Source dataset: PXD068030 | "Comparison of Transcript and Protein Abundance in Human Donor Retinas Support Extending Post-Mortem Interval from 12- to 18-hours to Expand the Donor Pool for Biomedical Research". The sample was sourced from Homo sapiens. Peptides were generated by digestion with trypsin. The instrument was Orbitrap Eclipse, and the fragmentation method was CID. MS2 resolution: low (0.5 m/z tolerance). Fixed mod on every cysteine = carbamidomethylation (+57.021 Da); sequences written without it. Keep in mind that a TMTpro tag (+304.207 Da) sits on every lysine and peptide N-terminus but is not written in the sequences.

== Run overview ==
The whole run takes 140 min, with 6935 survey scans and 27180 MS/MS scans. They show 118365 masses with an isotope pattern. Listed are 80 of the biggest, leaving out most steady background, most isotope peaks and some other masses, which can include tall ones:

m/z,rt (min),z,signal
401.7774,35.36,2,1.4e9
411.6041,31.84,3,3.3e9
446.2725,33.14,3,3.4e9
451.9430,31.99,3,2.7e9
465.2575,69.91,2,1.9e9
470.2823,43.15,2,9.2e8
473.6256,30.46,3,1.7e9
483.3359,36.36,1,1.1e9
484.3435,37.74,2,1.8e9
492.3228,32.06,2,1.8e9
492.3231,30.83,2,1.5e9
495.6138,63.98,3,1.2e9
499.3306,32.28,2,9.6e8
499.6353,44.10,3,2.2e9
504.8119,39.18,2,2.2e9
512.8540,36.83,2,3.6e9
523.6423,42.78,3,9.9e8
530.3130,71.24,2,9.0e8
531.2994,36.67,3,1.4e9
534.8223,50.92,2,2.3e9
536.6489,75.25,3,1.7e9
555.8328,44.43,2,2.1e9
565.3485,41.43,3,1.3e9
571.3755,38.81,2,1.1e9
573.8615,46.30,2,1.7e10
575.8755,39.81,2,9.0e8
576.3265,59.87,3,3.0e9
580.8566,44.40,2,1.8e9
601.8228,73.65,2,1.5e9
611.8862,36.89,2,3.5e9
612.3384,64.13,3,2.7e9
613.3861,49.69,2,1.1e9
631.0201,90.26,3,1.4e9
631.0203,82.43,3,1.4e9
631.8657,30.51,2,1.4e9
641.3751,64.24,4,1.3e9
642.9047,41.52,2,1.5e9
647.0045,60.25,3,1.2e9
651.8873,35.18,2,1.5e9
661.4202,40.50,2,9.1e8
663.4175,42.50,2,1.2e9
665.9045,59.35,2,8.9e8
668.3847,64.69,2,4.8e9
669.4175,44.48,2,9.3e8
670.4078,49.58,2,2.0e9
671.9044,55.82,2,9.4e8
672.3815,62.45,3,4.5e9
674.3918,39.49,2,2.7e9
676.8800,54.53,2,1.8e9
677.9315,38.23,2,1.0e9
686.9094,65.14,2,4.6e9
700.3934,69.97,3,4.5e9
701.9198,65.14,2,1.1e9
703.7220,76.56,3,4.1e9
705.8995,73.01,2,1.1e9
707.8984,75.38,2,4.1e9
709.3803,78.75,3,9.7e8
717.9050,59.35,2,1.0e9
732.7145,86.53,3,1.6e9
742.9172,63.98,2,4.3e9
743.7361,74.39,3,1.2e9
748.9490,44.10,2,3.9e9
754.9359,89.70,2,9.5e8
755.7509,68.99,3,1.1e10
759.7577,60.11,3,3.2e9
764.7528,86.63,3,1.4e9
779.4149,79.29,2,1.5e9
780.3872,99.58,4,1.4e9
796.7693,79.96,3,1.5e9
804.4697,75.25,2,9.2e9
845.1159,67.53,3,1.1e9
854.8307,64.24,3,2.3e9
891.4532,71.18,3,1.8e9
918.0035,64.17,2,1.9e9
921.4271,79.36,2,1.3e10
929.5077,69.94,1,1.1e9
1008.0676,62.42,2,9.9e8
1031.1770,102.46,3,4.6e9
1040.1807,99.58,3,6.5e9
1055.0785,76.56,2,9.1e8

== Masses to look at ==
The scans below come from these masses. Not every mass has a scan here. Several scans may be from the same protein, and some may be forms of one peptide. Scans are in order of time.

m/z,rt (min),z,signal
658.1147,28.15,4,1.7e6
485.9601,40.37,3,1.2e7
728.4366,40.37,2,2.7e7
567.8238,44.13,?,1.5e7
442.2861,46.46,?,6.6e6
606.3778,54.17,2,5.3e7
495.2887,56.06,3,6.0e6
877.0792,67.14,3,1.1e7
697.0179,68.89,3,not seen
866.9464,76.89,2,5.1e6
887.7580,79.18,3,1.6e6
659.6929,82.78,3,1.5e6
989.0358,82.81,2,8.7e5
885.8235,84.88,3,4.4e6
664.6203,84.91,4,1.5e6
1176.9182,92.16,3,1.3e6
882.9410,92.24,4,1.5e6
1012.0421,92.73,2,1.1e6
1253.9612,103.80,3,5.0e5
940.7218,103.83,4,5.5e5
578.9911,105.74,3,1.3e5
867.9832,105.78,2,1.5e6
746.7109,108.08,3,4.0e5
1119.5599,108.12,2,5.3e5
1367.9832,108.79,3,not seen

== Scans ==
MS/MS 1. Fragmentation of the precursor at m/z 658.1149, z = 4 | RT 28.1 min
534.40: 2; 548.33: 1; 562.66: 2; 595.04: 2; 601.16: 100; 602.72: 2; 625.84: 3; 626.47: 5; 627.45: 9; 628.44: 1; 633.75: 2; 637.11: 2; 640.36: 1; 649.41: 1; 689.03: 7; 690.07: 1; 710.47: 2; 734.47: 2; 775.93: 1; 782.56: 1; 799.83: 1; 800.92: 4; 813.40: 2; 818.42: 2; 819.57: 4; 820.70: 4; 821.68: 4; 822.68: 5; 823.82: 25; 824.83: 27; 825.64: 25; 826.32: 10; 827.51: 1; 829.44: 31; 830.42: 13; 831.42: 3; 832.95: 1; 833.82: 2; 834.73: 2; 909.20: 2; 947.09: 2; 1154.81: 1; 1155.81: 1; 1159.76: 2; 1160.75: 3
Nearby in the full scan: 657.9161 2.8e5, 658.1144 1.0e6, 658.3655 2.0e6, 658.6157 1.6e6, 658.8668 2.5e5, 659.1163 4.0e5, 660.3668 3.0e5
Call: KGSGEADKDPSGSPASAR [high, 90%]
Ions assigned: 601.16 = b9+++, 829.44 = y9, 830.42 = y9 M+1, 627.45 = b7++ or y7-H2O, 689.03 = y11++

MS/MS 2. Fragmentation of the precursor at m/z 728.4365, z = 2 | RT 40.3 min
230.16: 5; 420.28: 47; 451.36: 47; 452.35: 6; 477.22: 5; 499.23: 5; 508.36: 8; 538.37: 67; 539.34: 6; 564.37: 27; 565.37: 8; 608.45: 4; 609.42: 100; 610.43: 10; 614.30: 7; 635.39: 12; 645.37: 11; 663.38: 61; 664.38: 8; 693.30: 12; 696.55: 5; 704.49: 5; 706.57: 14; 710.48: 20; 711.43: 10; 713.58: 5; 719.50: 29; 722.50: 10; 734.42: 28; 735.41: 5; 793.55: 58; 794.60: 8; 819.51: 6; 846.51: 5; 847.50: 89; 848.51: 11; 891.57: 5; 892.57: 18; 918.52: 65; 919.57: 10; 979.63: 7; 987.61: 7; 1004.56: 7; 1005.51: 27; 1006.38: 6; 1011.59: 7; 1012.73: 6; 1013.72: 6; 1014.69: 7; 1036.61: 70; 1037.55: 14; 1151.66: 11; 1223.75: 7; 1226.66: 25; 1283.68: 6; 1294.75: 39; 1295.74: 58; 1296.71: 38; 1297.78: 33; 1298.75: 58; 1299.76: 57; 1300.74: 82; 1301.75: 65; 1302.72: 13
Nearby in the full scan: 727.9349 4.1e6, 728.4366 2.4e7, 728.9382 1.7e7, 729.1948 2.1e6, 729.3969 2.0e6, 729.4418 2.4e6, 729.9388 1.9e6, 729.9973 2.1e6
Call: DGSVAIASK [very high, 99%]
Ions assigned: 609.42 = y3, 847.50 = b6, 1036.61 = y8, 538.37 = y2, 918.52 = b7, 663.38 = b4, 793.55 = y5, 420.28 = b1, 451.36 = y1, 719.50 = parent-H2O++, 734.42 = b5, 1005.51 = b8, 564.37 = b3, 892.57 = y6, 1037.55 = y8 M+1, 635.39 = a4, 848.51 = b6 M+1, 645.37 = b4-H2O, 919.57 = b7 M+1, 722.50 = y4, 610.43 = y3 M+1, 664.38 = b4 M+1, 565.37 = b3 M+1, 794.60 = y5 M+1, 979.63 = y7, 987.61 = b8-H2O, 539.34 = y2 M+1, 452.35 = y1 M+1, 819.51 = a6, 1006.38 = b8 M+1, 735.41 = b5 M+1, 477.22 = b2, 704.49 = y4-H2O

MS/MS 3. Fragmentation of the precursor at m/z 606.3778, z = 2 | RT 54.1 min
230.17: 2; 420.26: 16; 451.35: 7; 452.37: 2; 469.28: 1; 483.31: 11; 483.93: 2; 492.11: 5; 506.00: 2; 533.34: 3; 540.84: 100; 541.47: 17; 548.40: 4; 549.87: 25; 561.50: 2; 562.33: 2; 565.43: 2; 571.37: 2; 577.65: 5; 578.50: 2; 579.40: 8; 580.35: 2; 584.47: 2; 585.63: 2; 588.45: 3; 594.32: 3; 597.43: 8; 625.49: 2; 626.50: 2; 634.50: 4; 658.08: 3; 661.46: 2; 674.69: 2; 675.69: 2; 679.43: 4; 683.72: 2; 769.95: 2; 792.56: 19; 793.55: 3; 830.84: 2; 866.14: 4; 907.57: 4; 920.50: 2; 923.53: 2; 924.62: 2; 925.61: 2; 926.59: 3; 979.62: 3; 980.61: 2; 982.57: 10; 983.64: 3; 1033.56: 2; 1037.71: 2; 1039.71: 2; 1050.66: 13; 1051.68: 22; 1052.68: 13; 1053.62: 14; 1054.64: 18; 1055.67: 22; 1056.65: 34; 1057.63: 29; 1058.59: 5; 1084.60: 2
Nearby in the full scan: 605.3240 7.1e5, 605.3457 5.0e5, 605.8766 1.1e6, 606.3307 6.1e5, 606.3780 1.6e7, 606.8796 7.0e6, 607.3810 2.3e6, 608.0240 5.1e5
Call: unidentified

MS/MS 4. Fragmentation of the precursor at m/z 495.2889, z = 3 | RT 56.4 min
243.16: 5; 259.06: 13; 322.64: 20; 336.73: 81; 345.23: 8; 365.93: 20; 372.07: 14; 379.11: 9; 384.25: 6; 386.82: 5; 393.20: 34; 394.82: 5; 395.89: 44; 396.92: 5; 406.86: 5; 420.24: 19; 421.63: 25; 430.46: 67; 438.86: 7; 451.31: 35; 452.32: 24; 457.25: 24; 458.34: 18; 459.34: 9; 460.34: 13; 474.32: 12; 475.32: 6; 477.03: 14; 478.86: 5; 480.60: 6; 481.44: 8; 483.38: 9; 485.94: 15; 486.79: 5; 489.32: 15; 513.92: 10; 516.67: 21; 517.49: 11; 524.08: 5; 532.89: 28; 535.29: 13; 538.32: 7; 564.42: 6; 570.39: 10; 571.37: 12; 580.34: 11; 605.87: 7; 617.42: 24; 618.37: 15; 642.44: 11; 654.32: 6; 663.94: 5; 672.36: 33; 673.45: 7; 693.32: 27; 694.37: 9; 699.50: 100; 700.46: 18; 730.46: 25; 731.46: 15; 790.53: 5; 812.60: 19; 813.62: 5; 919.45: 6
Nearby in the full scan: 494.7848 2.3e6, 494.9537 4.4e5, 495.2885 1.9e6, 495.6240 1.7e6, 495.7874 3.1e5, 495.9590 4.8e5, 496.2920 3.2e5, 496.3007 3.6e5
Call: DDHIGALLAVR [very high, 99%]
Ions assigned: 699.50 = y7, 336.73 = b3++, 393.20 = b4++, 672.36 = b3, 532.89 = y10++, 457.25 = b6++, 812.60 = y8, 420.24 = b1, 700.46 = y7 M+1, 458.34 = y4, 489.32 = parent-H2O+++, 535.29 = b2, 571.37 = y5, 642.44 = y6, 513.92 = b7++, 570.39 = b8++, 345.23 = y3, 605.87 = b9++, 673.45 = b3 M+1, 654.32 = b3-H2O, 813.62 = y8 M+1, 406.86 = y8++

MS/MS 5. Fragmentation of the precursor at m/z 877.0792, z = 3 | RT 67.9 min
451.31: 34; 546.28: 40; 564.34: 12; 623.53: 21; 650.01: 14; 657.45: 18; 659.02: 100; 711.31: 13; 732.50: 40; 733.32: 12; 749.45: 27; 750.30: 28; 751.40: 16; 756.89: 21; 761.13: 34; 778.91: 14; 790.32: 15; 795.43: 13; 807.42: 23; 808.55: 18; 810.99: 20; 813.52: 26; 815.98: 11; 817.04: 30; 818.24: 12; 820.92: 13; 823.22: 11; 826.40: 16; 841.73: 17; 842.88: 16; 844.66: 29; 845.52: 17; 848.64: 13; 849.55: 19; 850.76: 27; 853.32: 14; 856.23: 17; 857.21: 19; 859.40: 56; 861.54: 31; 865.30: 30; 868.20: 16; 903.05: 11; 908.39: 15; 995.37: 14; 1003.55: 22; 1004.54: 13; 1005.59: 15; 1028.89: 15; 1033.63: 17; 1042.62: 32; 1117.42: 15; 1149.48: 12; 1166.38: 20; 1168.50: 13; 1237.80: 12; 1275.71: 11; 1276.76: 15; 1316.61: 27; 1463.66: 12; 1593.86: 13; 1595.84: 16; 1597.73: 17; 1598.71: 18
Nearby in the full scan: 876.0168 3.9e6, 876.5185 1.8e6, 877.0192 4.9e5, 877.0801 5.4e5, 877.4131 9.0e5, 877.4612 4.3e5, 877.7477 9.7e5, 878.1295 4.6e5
Call: SATFDYQQAFGNSTGGFDGQAR [very high, 99%]
Ions assigned: 659.02 = b9++, 546.28 = y5, 732.50 = b10++, 761.13 = b11++, 1042.62 = b17++, 861.54 = b13++, 750.30 = y7, 1316.61 = b9, 807.42 = y8, 756.89 = y15++, 1166.38 = y12, 657.45 = y13++, 1033.63 = y19++ or b17-H2O++, 826.40 = b5, 751.40 = y7 M+1, 1117.42 = b7, 908.39 = y9, 790.32 = y8-NH3, 995.37 = y10, 711.31 = b4, 820.92 = y16++, 1463.66 = b10, 564.34 = b3

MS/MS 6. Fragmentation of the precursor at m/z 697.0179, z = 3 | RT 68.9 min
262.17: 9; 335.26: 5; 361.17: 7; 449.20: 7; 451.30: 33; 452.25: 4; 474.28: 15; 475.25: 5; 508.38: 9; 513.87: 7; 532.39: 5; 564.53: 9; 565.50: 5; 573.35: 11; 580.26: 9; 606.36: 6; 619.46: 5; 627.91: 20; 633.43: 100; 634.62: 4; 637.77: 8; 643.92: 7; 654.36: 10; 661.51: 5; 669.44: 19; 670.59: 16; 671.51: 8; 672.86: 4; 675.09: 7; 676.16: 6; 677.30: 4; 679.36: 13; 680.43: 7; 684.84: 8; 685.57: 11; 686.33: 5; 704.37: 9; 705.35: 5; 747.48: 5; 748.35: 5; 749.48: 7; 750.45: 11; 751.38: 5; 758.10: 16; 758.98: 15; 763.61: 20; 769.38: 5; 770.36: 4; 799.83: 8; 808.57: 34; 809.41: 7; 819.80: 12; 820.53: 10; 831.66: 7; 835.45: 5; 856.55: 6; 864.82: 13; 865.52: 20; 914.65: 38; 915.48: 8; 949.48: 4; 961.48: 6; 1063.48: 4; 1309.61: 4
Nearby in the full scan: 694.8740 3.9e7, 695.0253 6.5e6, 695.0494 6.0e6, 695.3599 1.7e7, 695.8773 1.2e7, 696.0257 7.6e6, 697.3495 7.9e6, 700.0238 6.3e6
Call: YSVDQENNMMVLVSR [high, 90%]
Ions assigned: 914.65 = b13++, 808.57 = b11++, 627.91 = b8++, 474.28 = y4, 864.82 = b12++, 573.35 = y5, 654.36 = b3, 262.17 = y2, 704.37 = y6, 361.17 = y3, 532.39 = y9++, 769.38 = b4, 835.45 = y7, 705.35 = y6 M+1, 1063.48 = y9, 949.48 = y8

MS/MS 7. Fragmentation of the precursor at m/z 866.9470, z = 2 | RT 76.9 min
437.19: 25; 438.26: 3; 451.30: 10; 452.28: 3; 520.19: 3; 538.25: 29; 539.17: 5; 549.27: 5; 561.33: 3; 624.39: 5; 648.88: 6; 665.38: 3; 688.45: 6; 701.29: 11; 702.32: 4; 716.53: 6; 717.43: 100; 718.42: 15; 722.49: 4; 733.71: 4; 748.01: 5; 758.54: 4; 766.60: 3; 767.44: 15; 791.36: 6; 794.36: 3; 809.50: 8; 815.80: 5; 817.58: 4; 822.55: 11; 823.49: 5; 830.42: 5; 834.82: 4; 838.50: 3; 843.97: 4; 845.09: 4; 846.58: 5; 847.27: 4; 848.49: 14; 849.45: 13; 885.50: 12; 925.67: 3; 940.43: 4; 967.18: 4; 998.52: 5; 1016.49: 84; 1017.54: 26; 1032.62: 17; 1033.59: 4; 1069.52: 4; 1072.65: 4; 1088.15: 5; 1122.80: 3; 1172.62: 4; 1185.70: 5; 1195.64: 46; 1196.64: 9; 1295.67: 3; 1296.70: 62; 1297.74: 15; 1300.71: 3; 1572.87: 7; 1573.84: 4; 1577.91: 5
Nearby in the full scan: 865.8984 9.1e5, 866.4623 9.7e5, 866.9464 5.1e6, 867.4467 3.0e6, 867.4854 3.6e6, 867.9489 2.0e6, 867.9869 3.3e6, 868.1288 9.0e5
Call: AGGAGVPAFYTPTGY [very high, 99%]
Ions assigned: 717.43 = b6, 1016.49 = y9, 1296.70 = b11, 1195.64 = b10, 538.25 = y5, 1017.54 = y9 M+1, 437.19 = y4, 1032.62 = b9, 1297.74 = b11 M+1, 718.42 = b6 M+1, 848.49 = y7, 885.50 = b8, 701.29 = y6, 1196.64 = b10 M+1, 998.52 = y9-H2O, 830.42 = y7-H2O, 539.17 = y5 M+1, 1172.62 = y11, 1033.59 = b9 M+1, 702.32 = y6 M+1, 561.33 = b4, 1300.71 = y13, 520.19 = y5-H2O, 438.26 = y4 M+1

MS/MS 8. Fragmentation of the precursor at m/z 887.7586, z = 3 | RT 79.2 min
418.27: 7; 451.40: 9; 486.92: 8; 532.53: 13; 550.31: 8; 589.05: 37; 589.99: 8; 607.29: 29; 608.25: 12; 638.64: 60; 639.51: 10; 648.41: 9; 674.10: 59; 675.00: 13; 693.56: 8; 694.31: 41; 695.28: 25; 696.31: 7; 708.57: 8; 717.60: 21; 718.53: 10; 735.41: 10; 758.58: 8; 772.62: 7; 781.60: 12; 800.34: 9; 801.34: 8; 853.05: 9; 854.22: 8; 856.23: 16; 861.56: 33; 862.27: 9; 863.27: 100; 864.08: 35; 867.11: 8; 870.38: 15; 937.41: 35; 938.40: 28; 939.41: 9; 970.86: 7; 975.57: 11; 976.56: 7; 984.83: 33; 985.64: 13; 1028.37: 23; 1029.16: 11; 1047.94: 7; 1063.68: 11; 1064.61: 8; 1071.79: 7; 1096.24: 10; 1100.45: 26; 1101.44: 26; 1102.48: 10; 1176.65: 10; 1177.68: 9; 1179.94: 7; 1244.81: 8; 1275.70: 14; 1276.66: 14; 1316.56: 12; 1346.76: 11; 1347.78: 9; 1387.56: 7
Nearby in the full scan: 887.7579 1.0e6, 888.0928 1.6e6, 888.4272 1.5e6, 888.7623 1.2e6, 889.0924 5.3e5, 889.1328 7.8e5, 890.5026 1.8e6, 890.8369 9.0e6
Call: LTESPCALVASQYGWSGN[+0.9840]MER [high, 90%]
Ions assigned: 863.27 = b13++, 638.64 = b9++, 674.10 = b10++, 694.31 = y6, 589.05 = b8++, 937.41 = y8, 984.83 = b15++, 607.29 = y5, 1100.45 = y9, 1028.37 = b16++, 717.60 = b11++, 1275.70 = b9, 781.60 = b12++, 608.25 = y5 M+1, 1346.76 = b10, 1063.68 = b7 or y19-NH3++, 735.41 = b4, 1176.65 = b8, 648.41 = b3, 1347.78 = b10 M+1, 1177.68 = b8 M+1, 550.31 = y4, 708.57 = b11-H2O++, 418.27 = b1, 772.62 = b12-H2O++, 1071.79 = y19++

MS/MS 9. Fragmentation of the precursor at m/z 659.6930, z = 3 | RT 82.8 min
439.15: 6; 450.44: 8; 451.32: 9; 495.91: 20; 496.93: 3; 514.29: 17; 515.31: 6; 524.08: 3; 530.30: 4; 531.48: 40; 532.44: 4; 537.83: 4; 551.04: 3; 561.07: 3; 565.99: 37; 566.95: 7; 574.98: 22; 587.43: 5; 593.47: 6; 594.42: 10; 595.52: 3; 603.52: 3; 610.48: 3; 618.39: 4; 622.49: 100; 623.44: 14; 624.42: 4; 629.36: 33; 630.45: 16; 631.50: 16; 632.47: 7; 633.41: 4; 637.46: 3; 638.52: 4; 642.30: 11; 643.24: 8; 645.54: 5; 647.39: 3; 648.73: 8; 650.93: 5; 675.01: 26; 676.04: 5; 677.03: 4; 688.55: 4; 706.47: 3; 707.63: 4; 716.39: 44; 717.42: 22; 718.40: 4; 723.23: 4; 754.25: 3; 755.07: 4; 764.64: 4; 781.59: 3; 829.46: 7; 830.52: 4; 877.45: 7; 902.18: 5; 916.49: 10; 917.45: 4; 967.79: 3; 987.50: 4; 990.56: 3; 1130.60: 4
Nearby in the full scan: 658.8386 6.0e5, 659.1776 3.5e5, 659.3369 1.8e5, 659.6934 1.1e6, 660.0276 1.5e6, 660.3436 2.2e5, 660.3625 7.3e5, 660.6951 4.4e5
Call: VDVVCLASLSDPELR [very high, 99%]
Ions assigned: 622.49 = b9-H2O++, 716.39 = y6, 531.48 = b7++, 565.99 = b8-H2O++, 629.36 = y5, 675.01 = b10++, 574.98 = b8++, 495.91 = b6++, 514.29 = y4, 630.45 = y5 M+1, 916.49 = y8, 829.46 = y7, 877.45 = b5, 515.31 = y4 M+1, 917.45 = y8 M+1, 618.39 = b3, 1130.60 = b8-H2O, 987.50 = y9, 830.52 = y7 M+1, 990.56 = b6

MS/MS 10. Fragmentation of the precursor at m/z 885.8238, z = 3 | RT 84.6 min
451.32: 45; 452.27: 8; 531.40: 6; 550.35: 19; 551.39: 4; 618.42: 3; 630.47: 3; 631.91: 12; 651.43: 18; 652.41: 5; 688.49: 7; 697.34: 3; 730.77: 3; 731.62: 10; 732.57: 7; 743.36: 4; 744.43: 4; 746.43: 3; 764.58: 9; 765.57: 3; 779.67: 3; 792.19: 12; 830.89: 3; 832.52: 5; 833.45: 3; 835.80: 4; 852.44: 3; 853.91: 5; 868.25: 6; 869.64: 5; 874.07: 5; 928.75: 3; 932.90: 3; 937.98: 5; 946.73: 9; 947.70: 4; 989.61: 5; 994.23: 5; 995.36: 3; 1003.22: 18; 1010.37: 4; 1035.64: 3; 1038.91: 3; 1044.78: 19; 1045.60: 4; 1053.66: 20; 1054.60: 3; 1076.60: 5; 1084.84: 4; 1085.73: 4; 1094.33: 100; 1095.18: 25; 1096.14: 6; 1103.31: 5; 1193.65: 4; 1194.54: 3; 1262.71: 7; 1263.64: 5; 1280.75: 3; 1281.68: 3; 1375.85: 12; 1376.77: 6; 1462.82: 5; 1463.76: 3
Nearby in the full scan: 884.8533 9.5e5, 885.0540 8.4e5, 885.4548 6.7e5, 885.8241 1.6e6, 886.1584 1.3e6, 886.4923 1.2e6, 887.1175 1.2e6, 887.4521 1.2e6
Call: LISLTDEN[+0.9840]ALSGNEELTVK [high, 95%]
Ions assigned: 1094.33 = b18-H2O++, 451.32 = y1, 1053.66 = b17++, 550.35 = y2, 1044.78 = b17-H2O++, 1003.22 = b16++, 651.43 = y3, 631.91 = b9++ or y9-H2O++, 1375.85 = b10, 731.62 = b4 or b11++, 946.73 = b15++, 764.58 = y4, 452.27 = y1 M+1, 1262.71 = b9, 531.40 = b2, 1462.82 = b11, 1076.60 = b7, 832.52 = b5, 652.41 = y3 M+1, 1263.64 = b9 M+1, 1193.65 = y8, 551.39 = y2 M+1, 697.34 = y10++, 765.57 = y4 M+1, 1463.76 = b11 M+1, 1194.54 = y8 M+1, 1280.75 = y9, 833.45 = b5 M+1, 618.42 = b3

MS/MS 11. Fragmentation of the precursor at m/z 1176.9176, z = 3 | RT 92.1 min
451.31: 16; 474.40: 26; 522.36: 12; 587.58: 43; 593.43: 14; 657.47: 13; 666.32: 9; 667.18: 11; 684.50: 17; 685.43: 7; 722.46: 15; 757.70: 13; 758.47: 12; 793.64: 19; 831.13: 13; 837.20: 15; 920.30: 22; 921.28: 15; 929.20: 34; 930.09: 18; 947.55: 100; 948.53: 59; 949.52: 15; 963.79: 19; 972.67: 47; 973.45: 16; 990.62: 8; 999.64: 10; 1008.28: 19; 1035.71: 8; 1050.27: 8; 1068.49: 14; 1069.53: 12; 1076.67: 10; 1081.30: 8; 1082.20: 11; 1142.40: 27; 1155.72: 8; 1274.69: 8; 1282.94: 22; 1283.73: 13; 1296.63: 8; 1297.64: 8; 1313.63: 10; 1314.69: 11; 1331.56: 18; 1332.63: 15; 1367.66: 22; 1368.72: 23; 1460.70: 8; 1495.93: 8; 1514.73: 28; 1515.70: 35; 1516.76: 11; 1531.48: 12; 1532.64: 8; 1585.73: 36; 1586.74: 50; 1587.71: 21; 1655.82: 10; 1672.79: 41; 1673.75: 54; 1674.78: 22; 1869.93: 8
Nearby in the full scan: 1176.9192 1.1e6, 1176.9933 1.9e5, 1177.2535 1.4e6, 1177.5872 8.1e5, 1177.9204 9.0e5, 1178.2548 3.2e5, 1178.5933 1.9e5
Call: WNSNDFIDAFASPVEAEGTPEPGAEAAK [very high, 99%]
Ions assigned: 947.55 = y7, 948.53 = y7 M+1, 972.67 = y17++, 587.58 = y9++, 1672.79 = b12, 1585.73 = b11, 929.20 = y16++, 1514.73 = b10, 474.40 = y7++, 1368.72 = b23++, 1367.66 = b9, 1008.28 = y18++, 793.64 = y5 or b11++, 684.50 = b9++, 451.31 = y1, 722.46 = y4, 593.43 = y3, 1068.49 = b6, 831.13 = y14++, 522.36 = y2, 1069.53 = b6 M+1, 1314.69 = y11-NH3, 1076.67 = y8, 1313.63 = y11-H2O, 1655.82 = b12-NH3, 999.64 = b15++, 666.32 = y11++, 1460.70 = y12, 1274.69 = y10, 990.62 = b15-H2O++, 1155.72 = y9-H2O, 1081.30 = y19++, 1296.63 = b8

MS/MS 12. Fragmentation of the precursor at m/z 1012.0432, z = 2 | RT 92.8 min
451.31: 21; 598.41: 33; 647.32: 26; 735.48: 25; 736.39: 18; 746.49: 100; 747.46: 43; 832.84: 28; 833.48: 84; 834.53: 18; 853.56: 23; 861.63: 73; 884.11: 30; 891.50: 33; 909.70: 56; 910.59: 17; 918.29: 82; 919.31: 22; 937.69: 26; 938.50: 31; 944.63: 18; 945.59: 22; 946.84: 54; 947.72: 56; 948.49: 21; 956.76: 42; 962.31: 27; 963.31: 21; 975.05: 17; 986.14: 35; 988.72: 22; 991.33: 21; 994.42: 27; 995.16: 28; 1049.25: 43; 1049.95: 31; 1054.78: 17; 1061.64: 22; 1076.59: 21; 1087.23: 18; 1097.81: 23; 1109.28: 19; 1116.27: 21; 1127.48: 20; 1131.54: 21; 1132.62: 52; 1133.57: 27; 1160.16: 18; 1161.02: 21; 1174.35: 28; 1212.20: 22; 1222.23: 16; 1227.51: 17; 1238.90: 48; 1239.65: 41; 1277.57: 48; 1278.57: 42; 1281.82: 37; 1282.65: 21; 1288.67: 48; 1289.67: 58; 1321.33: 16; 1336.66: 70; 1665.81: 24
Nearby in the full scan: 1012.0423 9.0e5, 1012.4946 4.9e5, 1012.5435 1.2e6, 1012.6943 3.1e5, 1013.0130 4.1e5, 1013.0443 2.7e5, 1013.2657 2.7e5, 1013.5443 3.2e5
Call: GLTAVSNNAGVDNFGLGL [high, 90%]
Ions assigned: 746.49 = b5, 833.48 = b6, 947.72 = b7, 1132.62 = b9, 1288.67 = b11, 1277.57 = y13, 747.46 = b5 M+1, 1278.57 = y13 M+1, 891.50 = y9, 1133.57 = b9 M+1, 647.32 = b4, 735.48 = y7, 1061.64 = b8, 1076.59 = y11

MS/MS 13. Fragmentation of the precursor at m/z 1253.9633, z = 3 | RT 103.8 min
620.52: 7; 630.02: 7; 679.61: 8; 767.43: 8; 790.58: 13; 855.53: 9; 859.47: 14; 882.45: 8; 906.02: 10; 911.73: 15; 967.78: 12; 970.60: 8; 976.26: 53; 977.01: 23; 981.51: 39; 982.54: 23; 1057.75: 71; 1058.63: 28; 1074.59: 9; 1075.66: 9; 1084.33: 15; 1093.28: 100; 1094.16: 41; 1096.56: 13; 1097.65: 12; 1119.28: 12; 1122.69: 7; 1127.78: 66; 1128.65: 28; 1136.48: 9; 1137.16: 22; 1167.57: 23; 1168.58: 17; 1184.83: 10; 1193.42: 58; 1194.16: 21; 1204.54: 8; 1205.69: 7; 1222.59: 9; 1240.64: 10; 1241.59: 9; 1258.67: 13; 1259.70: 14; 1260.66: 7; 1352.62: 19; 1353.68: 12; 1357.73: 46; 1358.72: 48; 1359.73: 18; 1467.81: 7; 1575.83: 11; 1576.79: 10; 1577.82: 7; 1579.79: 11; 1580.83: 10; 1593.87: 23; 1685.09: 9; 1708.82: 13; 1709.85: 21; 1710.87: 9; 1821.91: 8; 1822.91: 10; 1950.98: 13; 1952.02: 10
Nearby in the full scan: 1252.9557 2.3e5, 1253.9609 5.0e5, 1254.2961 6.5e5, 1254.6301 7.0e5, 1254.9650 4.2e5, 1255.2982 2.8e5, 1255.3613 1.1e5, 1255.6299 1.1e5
Call: SDIFDVDAGQNLELEYASMVPSSQGNLSILSR [very high, 99%]
Ions assigned: 1093.28 = b17++, 1057.75 = b16++, 1127.78 = b18-H2O++, 1193.42 = b19-H2O++, 976.26 = b15++, 1358.72 = y13 M+1, 1357.73 = y13, 981.51 = b6, 1167.57 = b8, 982.54 = b6 M+1, 1352.62 = b10, 1168.58 = b8 M+1, 1259.70 = y23-H2O++, 859.47 = y8, 1708.82 = b13, 1096.56 = b7, 790.58 = b12++, 1950.98 = b15, 1258.67 = y12, 1353.68 = b10 M+1, 1575.83 = y15, 1579.79 = b12, 1580.83 = b12 M+1, 1952.02 = b15 M+1, 1822.91 = b14 M+1, 1576.79 = y15 M+1, 1240.64 = y12-H2O, 1074.59 = y10, 1685.09 = y31++, 1136.48 = b18++, 1821.91 = b14, 1204.54 = y22++, 679.61 = y13++, 882.45 = b5, 767.43 = b4, 620.52 = b3, 630.02 = y12++

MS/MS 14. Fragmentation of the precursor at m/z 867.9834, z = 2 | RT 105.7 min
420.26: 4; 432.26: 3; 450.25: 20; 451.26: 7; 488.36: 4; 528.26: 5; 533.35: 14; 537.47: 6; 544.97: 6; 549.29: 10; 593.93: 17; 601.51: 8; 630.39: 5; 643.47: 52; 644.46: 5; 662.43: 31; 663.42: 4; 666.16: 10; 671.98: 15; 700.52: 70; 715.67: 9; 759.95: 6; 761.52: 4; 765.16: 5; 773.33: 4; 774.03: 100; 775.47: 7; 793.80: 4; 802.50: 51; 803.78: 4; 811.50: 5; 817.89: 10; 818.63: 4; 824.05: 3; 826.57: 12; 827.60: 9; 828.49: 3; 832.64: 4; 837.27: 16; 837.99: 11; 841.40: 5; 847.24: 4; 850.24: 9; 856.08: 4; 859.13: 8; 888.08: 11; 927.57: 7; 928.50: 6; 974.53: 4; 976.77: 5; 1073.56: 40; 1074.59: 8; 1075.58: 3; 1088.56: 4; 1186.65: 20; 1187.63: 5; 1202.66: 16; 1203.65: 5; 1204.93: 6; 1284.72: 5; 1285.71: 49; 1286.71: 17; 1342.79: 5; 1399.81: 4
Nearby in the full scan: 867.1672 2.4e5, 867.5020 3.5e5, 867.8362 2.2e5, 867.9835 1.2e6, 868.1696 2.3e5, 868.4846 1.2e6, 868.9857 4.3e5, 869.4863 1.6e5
Call: DIPDGATVLVGGFGL [very high, 99%]
Ions assigned: 802.50 = b5, 1285.71 = b10, 1073.56 = b8, 662.43 = y7, 1186.65 = b9, 450.25 = y5, 1286.71 = b10 M+1, 1202.66 = y13, 533.35 = b2, 549.29 = y6, 1074.59 = b8 M+1, 859.13 = parent-H2O++, 451.26 = y5 M+1, 1203.65 = y13 M+1, 1342.79 = b11, 630.39 = b3, 1187.63 = b9 M+1, 663.42 = y7 M+1, 761.52 = y8, 420.26 = b1, 1399.81 = b12, 974.53 = b7, 432.26 = y5-H2O

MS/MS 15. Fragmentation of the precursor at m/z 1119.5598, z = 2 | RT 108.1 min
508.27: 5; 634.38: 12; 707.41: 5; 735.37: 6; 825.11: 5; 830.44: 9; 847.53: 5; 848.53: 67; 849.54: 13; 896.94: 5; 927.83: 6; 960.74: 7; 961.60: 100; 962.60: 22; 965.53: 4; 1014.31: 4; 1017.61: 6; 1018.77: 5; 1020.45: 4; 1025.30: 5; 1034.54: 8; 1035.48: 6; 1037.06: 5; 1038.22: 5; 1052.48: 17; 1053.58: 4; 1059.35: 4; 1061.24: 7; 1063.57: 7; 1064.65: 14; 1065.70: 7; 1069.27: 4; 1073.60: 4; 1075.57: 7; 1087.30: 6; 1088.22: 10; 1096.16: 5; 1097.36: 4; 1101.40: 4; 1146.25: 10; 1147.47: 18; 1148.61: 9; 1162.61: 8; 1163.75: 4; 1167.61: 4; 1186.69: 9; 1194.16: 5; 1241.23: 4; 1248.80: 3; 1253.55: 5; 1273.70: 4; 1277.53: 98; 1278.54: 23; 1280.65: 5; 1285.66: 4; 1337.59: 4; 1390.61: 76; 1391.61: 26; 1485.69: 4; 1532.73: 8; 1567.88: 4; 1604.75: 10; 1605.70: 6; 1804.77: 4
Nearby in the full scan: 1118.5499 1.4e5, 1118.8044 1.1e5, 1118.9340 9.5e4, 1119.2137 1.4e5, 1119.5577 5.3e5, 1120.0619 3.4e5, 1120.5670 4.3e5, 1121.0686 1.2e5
Call: ETVTILPGASFFSSDESF [high, 90%]
Ions assigned: 961.60 = b6, 1277.53 = y12, 1390.61 = y13, 848.53 = b5, 1391.61 = y13 M+1, 1278.54 = y12 M+1, 962.60 = b6 M+1, 1052.48 = y9, 849.54 = b5 M+1, 634.38 = b3, 1604.75 = y15, 830.44 = b5-H2O, 1186.69 = b9, 1162.61 = y11-H2O, 1605.70 = y15 M+1, 735.37 = b4, 707.41 = a4, 1273.70 = b10, 965.53 = y8, 1567.88 = b12, 1804.77 = y17, 1053.58 = y9 M+1, 1163.75 = y11-H2O M+1, 1485.69 = y14-H2O

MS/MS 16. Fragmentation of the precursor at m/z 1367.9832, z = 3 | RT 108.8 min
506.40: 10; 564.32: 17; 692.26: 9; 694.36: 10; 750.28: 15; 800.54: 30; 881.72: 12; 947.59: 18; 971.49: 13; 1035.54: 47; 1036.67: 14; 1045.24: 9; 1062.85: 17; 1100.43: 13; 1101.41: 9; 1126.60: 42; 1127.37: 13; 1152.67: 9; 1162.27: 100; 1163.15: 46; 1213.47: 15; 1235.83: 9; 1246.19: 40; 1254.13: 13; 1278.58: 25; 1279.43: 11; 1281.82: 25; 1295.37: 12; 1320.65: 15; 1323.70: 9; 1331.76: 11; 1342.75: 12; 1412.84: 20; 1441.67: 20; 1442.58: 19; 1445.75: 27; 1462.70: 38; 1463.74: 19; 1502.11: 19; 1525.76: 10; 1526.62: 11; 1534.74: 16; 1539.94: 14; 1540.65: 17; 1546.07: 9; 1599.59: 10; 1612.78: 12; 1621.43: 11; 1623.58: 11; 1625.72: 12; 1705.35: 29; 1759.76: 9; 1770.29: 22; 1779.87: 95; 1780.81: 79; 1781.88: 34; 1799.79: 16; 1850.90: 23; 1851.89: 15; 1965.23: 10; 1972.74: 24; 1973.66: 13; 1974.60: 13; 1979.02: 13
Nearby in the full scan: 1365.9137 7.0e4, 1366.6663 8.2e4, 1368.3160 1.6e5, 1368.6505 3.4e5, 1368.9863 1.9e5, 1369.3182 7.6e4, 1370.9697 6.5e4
Call: GSDWLGDQDAIHYMTEQAPAAVVELENYGMPFSR [very high, 99%]
Ions assigned: 1162.27 = b18++, 1779.87 = y16, 1780.81 = y16 M+1, 1035.54 = b7, 1126.60 = b17++, 1246.19 = b20++, 1462.70 = b11, 800.54 = b12++, 1281.82 = b21++, 1278.58 = b9, 1850.90 = y17, 1770.29 = y31++, 1441.67 = y12, 1412.84 = y25++, 1463.74 = b11 M+1, 1442.58 = y12 M+1, 1502.11 = b25++, 947.59 = b14++, 564.32 = b3, 1540.65 = y13, 1320.65 = y23++, 750.28 = b4, 1213.47 = y10, 1851.89 = y17 M+1, 1036.67 = b7 M+1, 1100.43 = y9, 1979.02 = y18, 971.49 = y8, 1342.75 = y11, 1623.58 = b27++, 1279.43 = b9 M+1, 694.36 = y6, 506.40 = y4, 1101.41 = y9 M+1

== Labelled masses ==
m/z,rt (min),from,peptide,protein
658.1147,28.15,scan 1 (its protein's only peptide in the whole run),KGSGEADKDPSGSPASAR,TULP1 (rests on one peptide)
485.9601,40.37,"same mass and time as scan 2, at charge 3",DGSVAIASK,OXCT1
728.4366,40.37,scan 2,DGSVAIASK,OXCT1
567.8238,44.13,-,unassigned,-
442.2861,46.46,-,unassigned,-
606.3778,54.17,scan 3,unassigned,-
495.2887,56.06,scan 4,DDHIGALLAVR,EXOC3
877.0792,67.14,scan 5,SATFDYQQAFGNSTGGFDGQAR,RBM14
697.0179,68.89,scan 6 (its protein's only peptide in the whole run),YSVDQENNMMVLVSR,STARD7 (rests on one peptide)
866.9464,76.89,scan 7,AGGAGVPAFYTPTGY,OXCT1 (or a close relative)
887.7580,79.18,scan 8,LTESPCALVASQYGWSGN[+0.9840]MER,HSP90B1
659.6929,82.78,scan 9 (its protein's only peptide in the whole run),VDVVCLASLSDPELR,INTS2 (rests on one peptide)
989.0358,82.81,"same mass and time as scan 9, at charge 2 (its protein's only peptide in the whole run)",VDVVCLASLSDPELR,INTS2 (rests on one peptide)
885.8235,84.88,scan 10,LISLTDEN[+0.9840]ALSGNEELTVK,HSP90B1
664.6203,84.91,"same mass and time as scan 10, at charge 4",LISLTDEN[+0.9840]ALSGNEELTVK,HSP90B1
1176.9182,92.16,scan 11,WNSNDFIDAFASPVEAEGTPEPGAEAAK,PITPNM1
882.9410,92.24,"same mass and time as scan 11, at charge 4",WNSNDFIDAFASPVEAEGTPEPGAEAAK,PITPNM1
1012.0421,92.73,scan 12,GLTAVSNNAGVDNFGLGL,OXCT1
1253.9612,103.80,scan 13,SDIFDVDAGQNLELEYASMVPSSQGNLSILSR,VPS13C
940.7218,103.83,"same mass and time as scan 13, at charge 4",SDIFDVDAGQNLELEYASMVPSSQGNLSILSR,VPS13C
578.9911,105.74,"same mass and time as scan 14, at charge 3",DIPDGATVLVGGFGL,OXCT1
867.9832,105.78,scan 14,DIPDGATVLVGGFGL,OXCT1
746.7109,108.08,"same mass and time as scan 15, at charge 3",ETVTILPGASFFSSDESF,OXCT1
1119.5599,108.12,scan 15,ETVTILPGASFFSSDESF,OXCT1
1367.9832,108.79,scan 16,GSDWLGDQDAIHYMTEQAPAAVVELENYGMPFSR,SDHA

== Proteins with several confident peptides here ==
- Scans 2, 7, 12, 14 and 15: 5 peptides of Succinyl-CoA:3-ketoacid coenzyme A transferase 1, mitochondrial (OXCT1, P55809). These scans cover residues 52-66, 84-101, 147-161, 177-185 and 369-386 of its 520 residues. 1 of the peptides could also come from a close relative.
- Scans 8 and 10: 2 peptides of Endoplasmin (HSP90B1, P14625). These scans cover residues 117-135 and 640-660 of its 803 residues.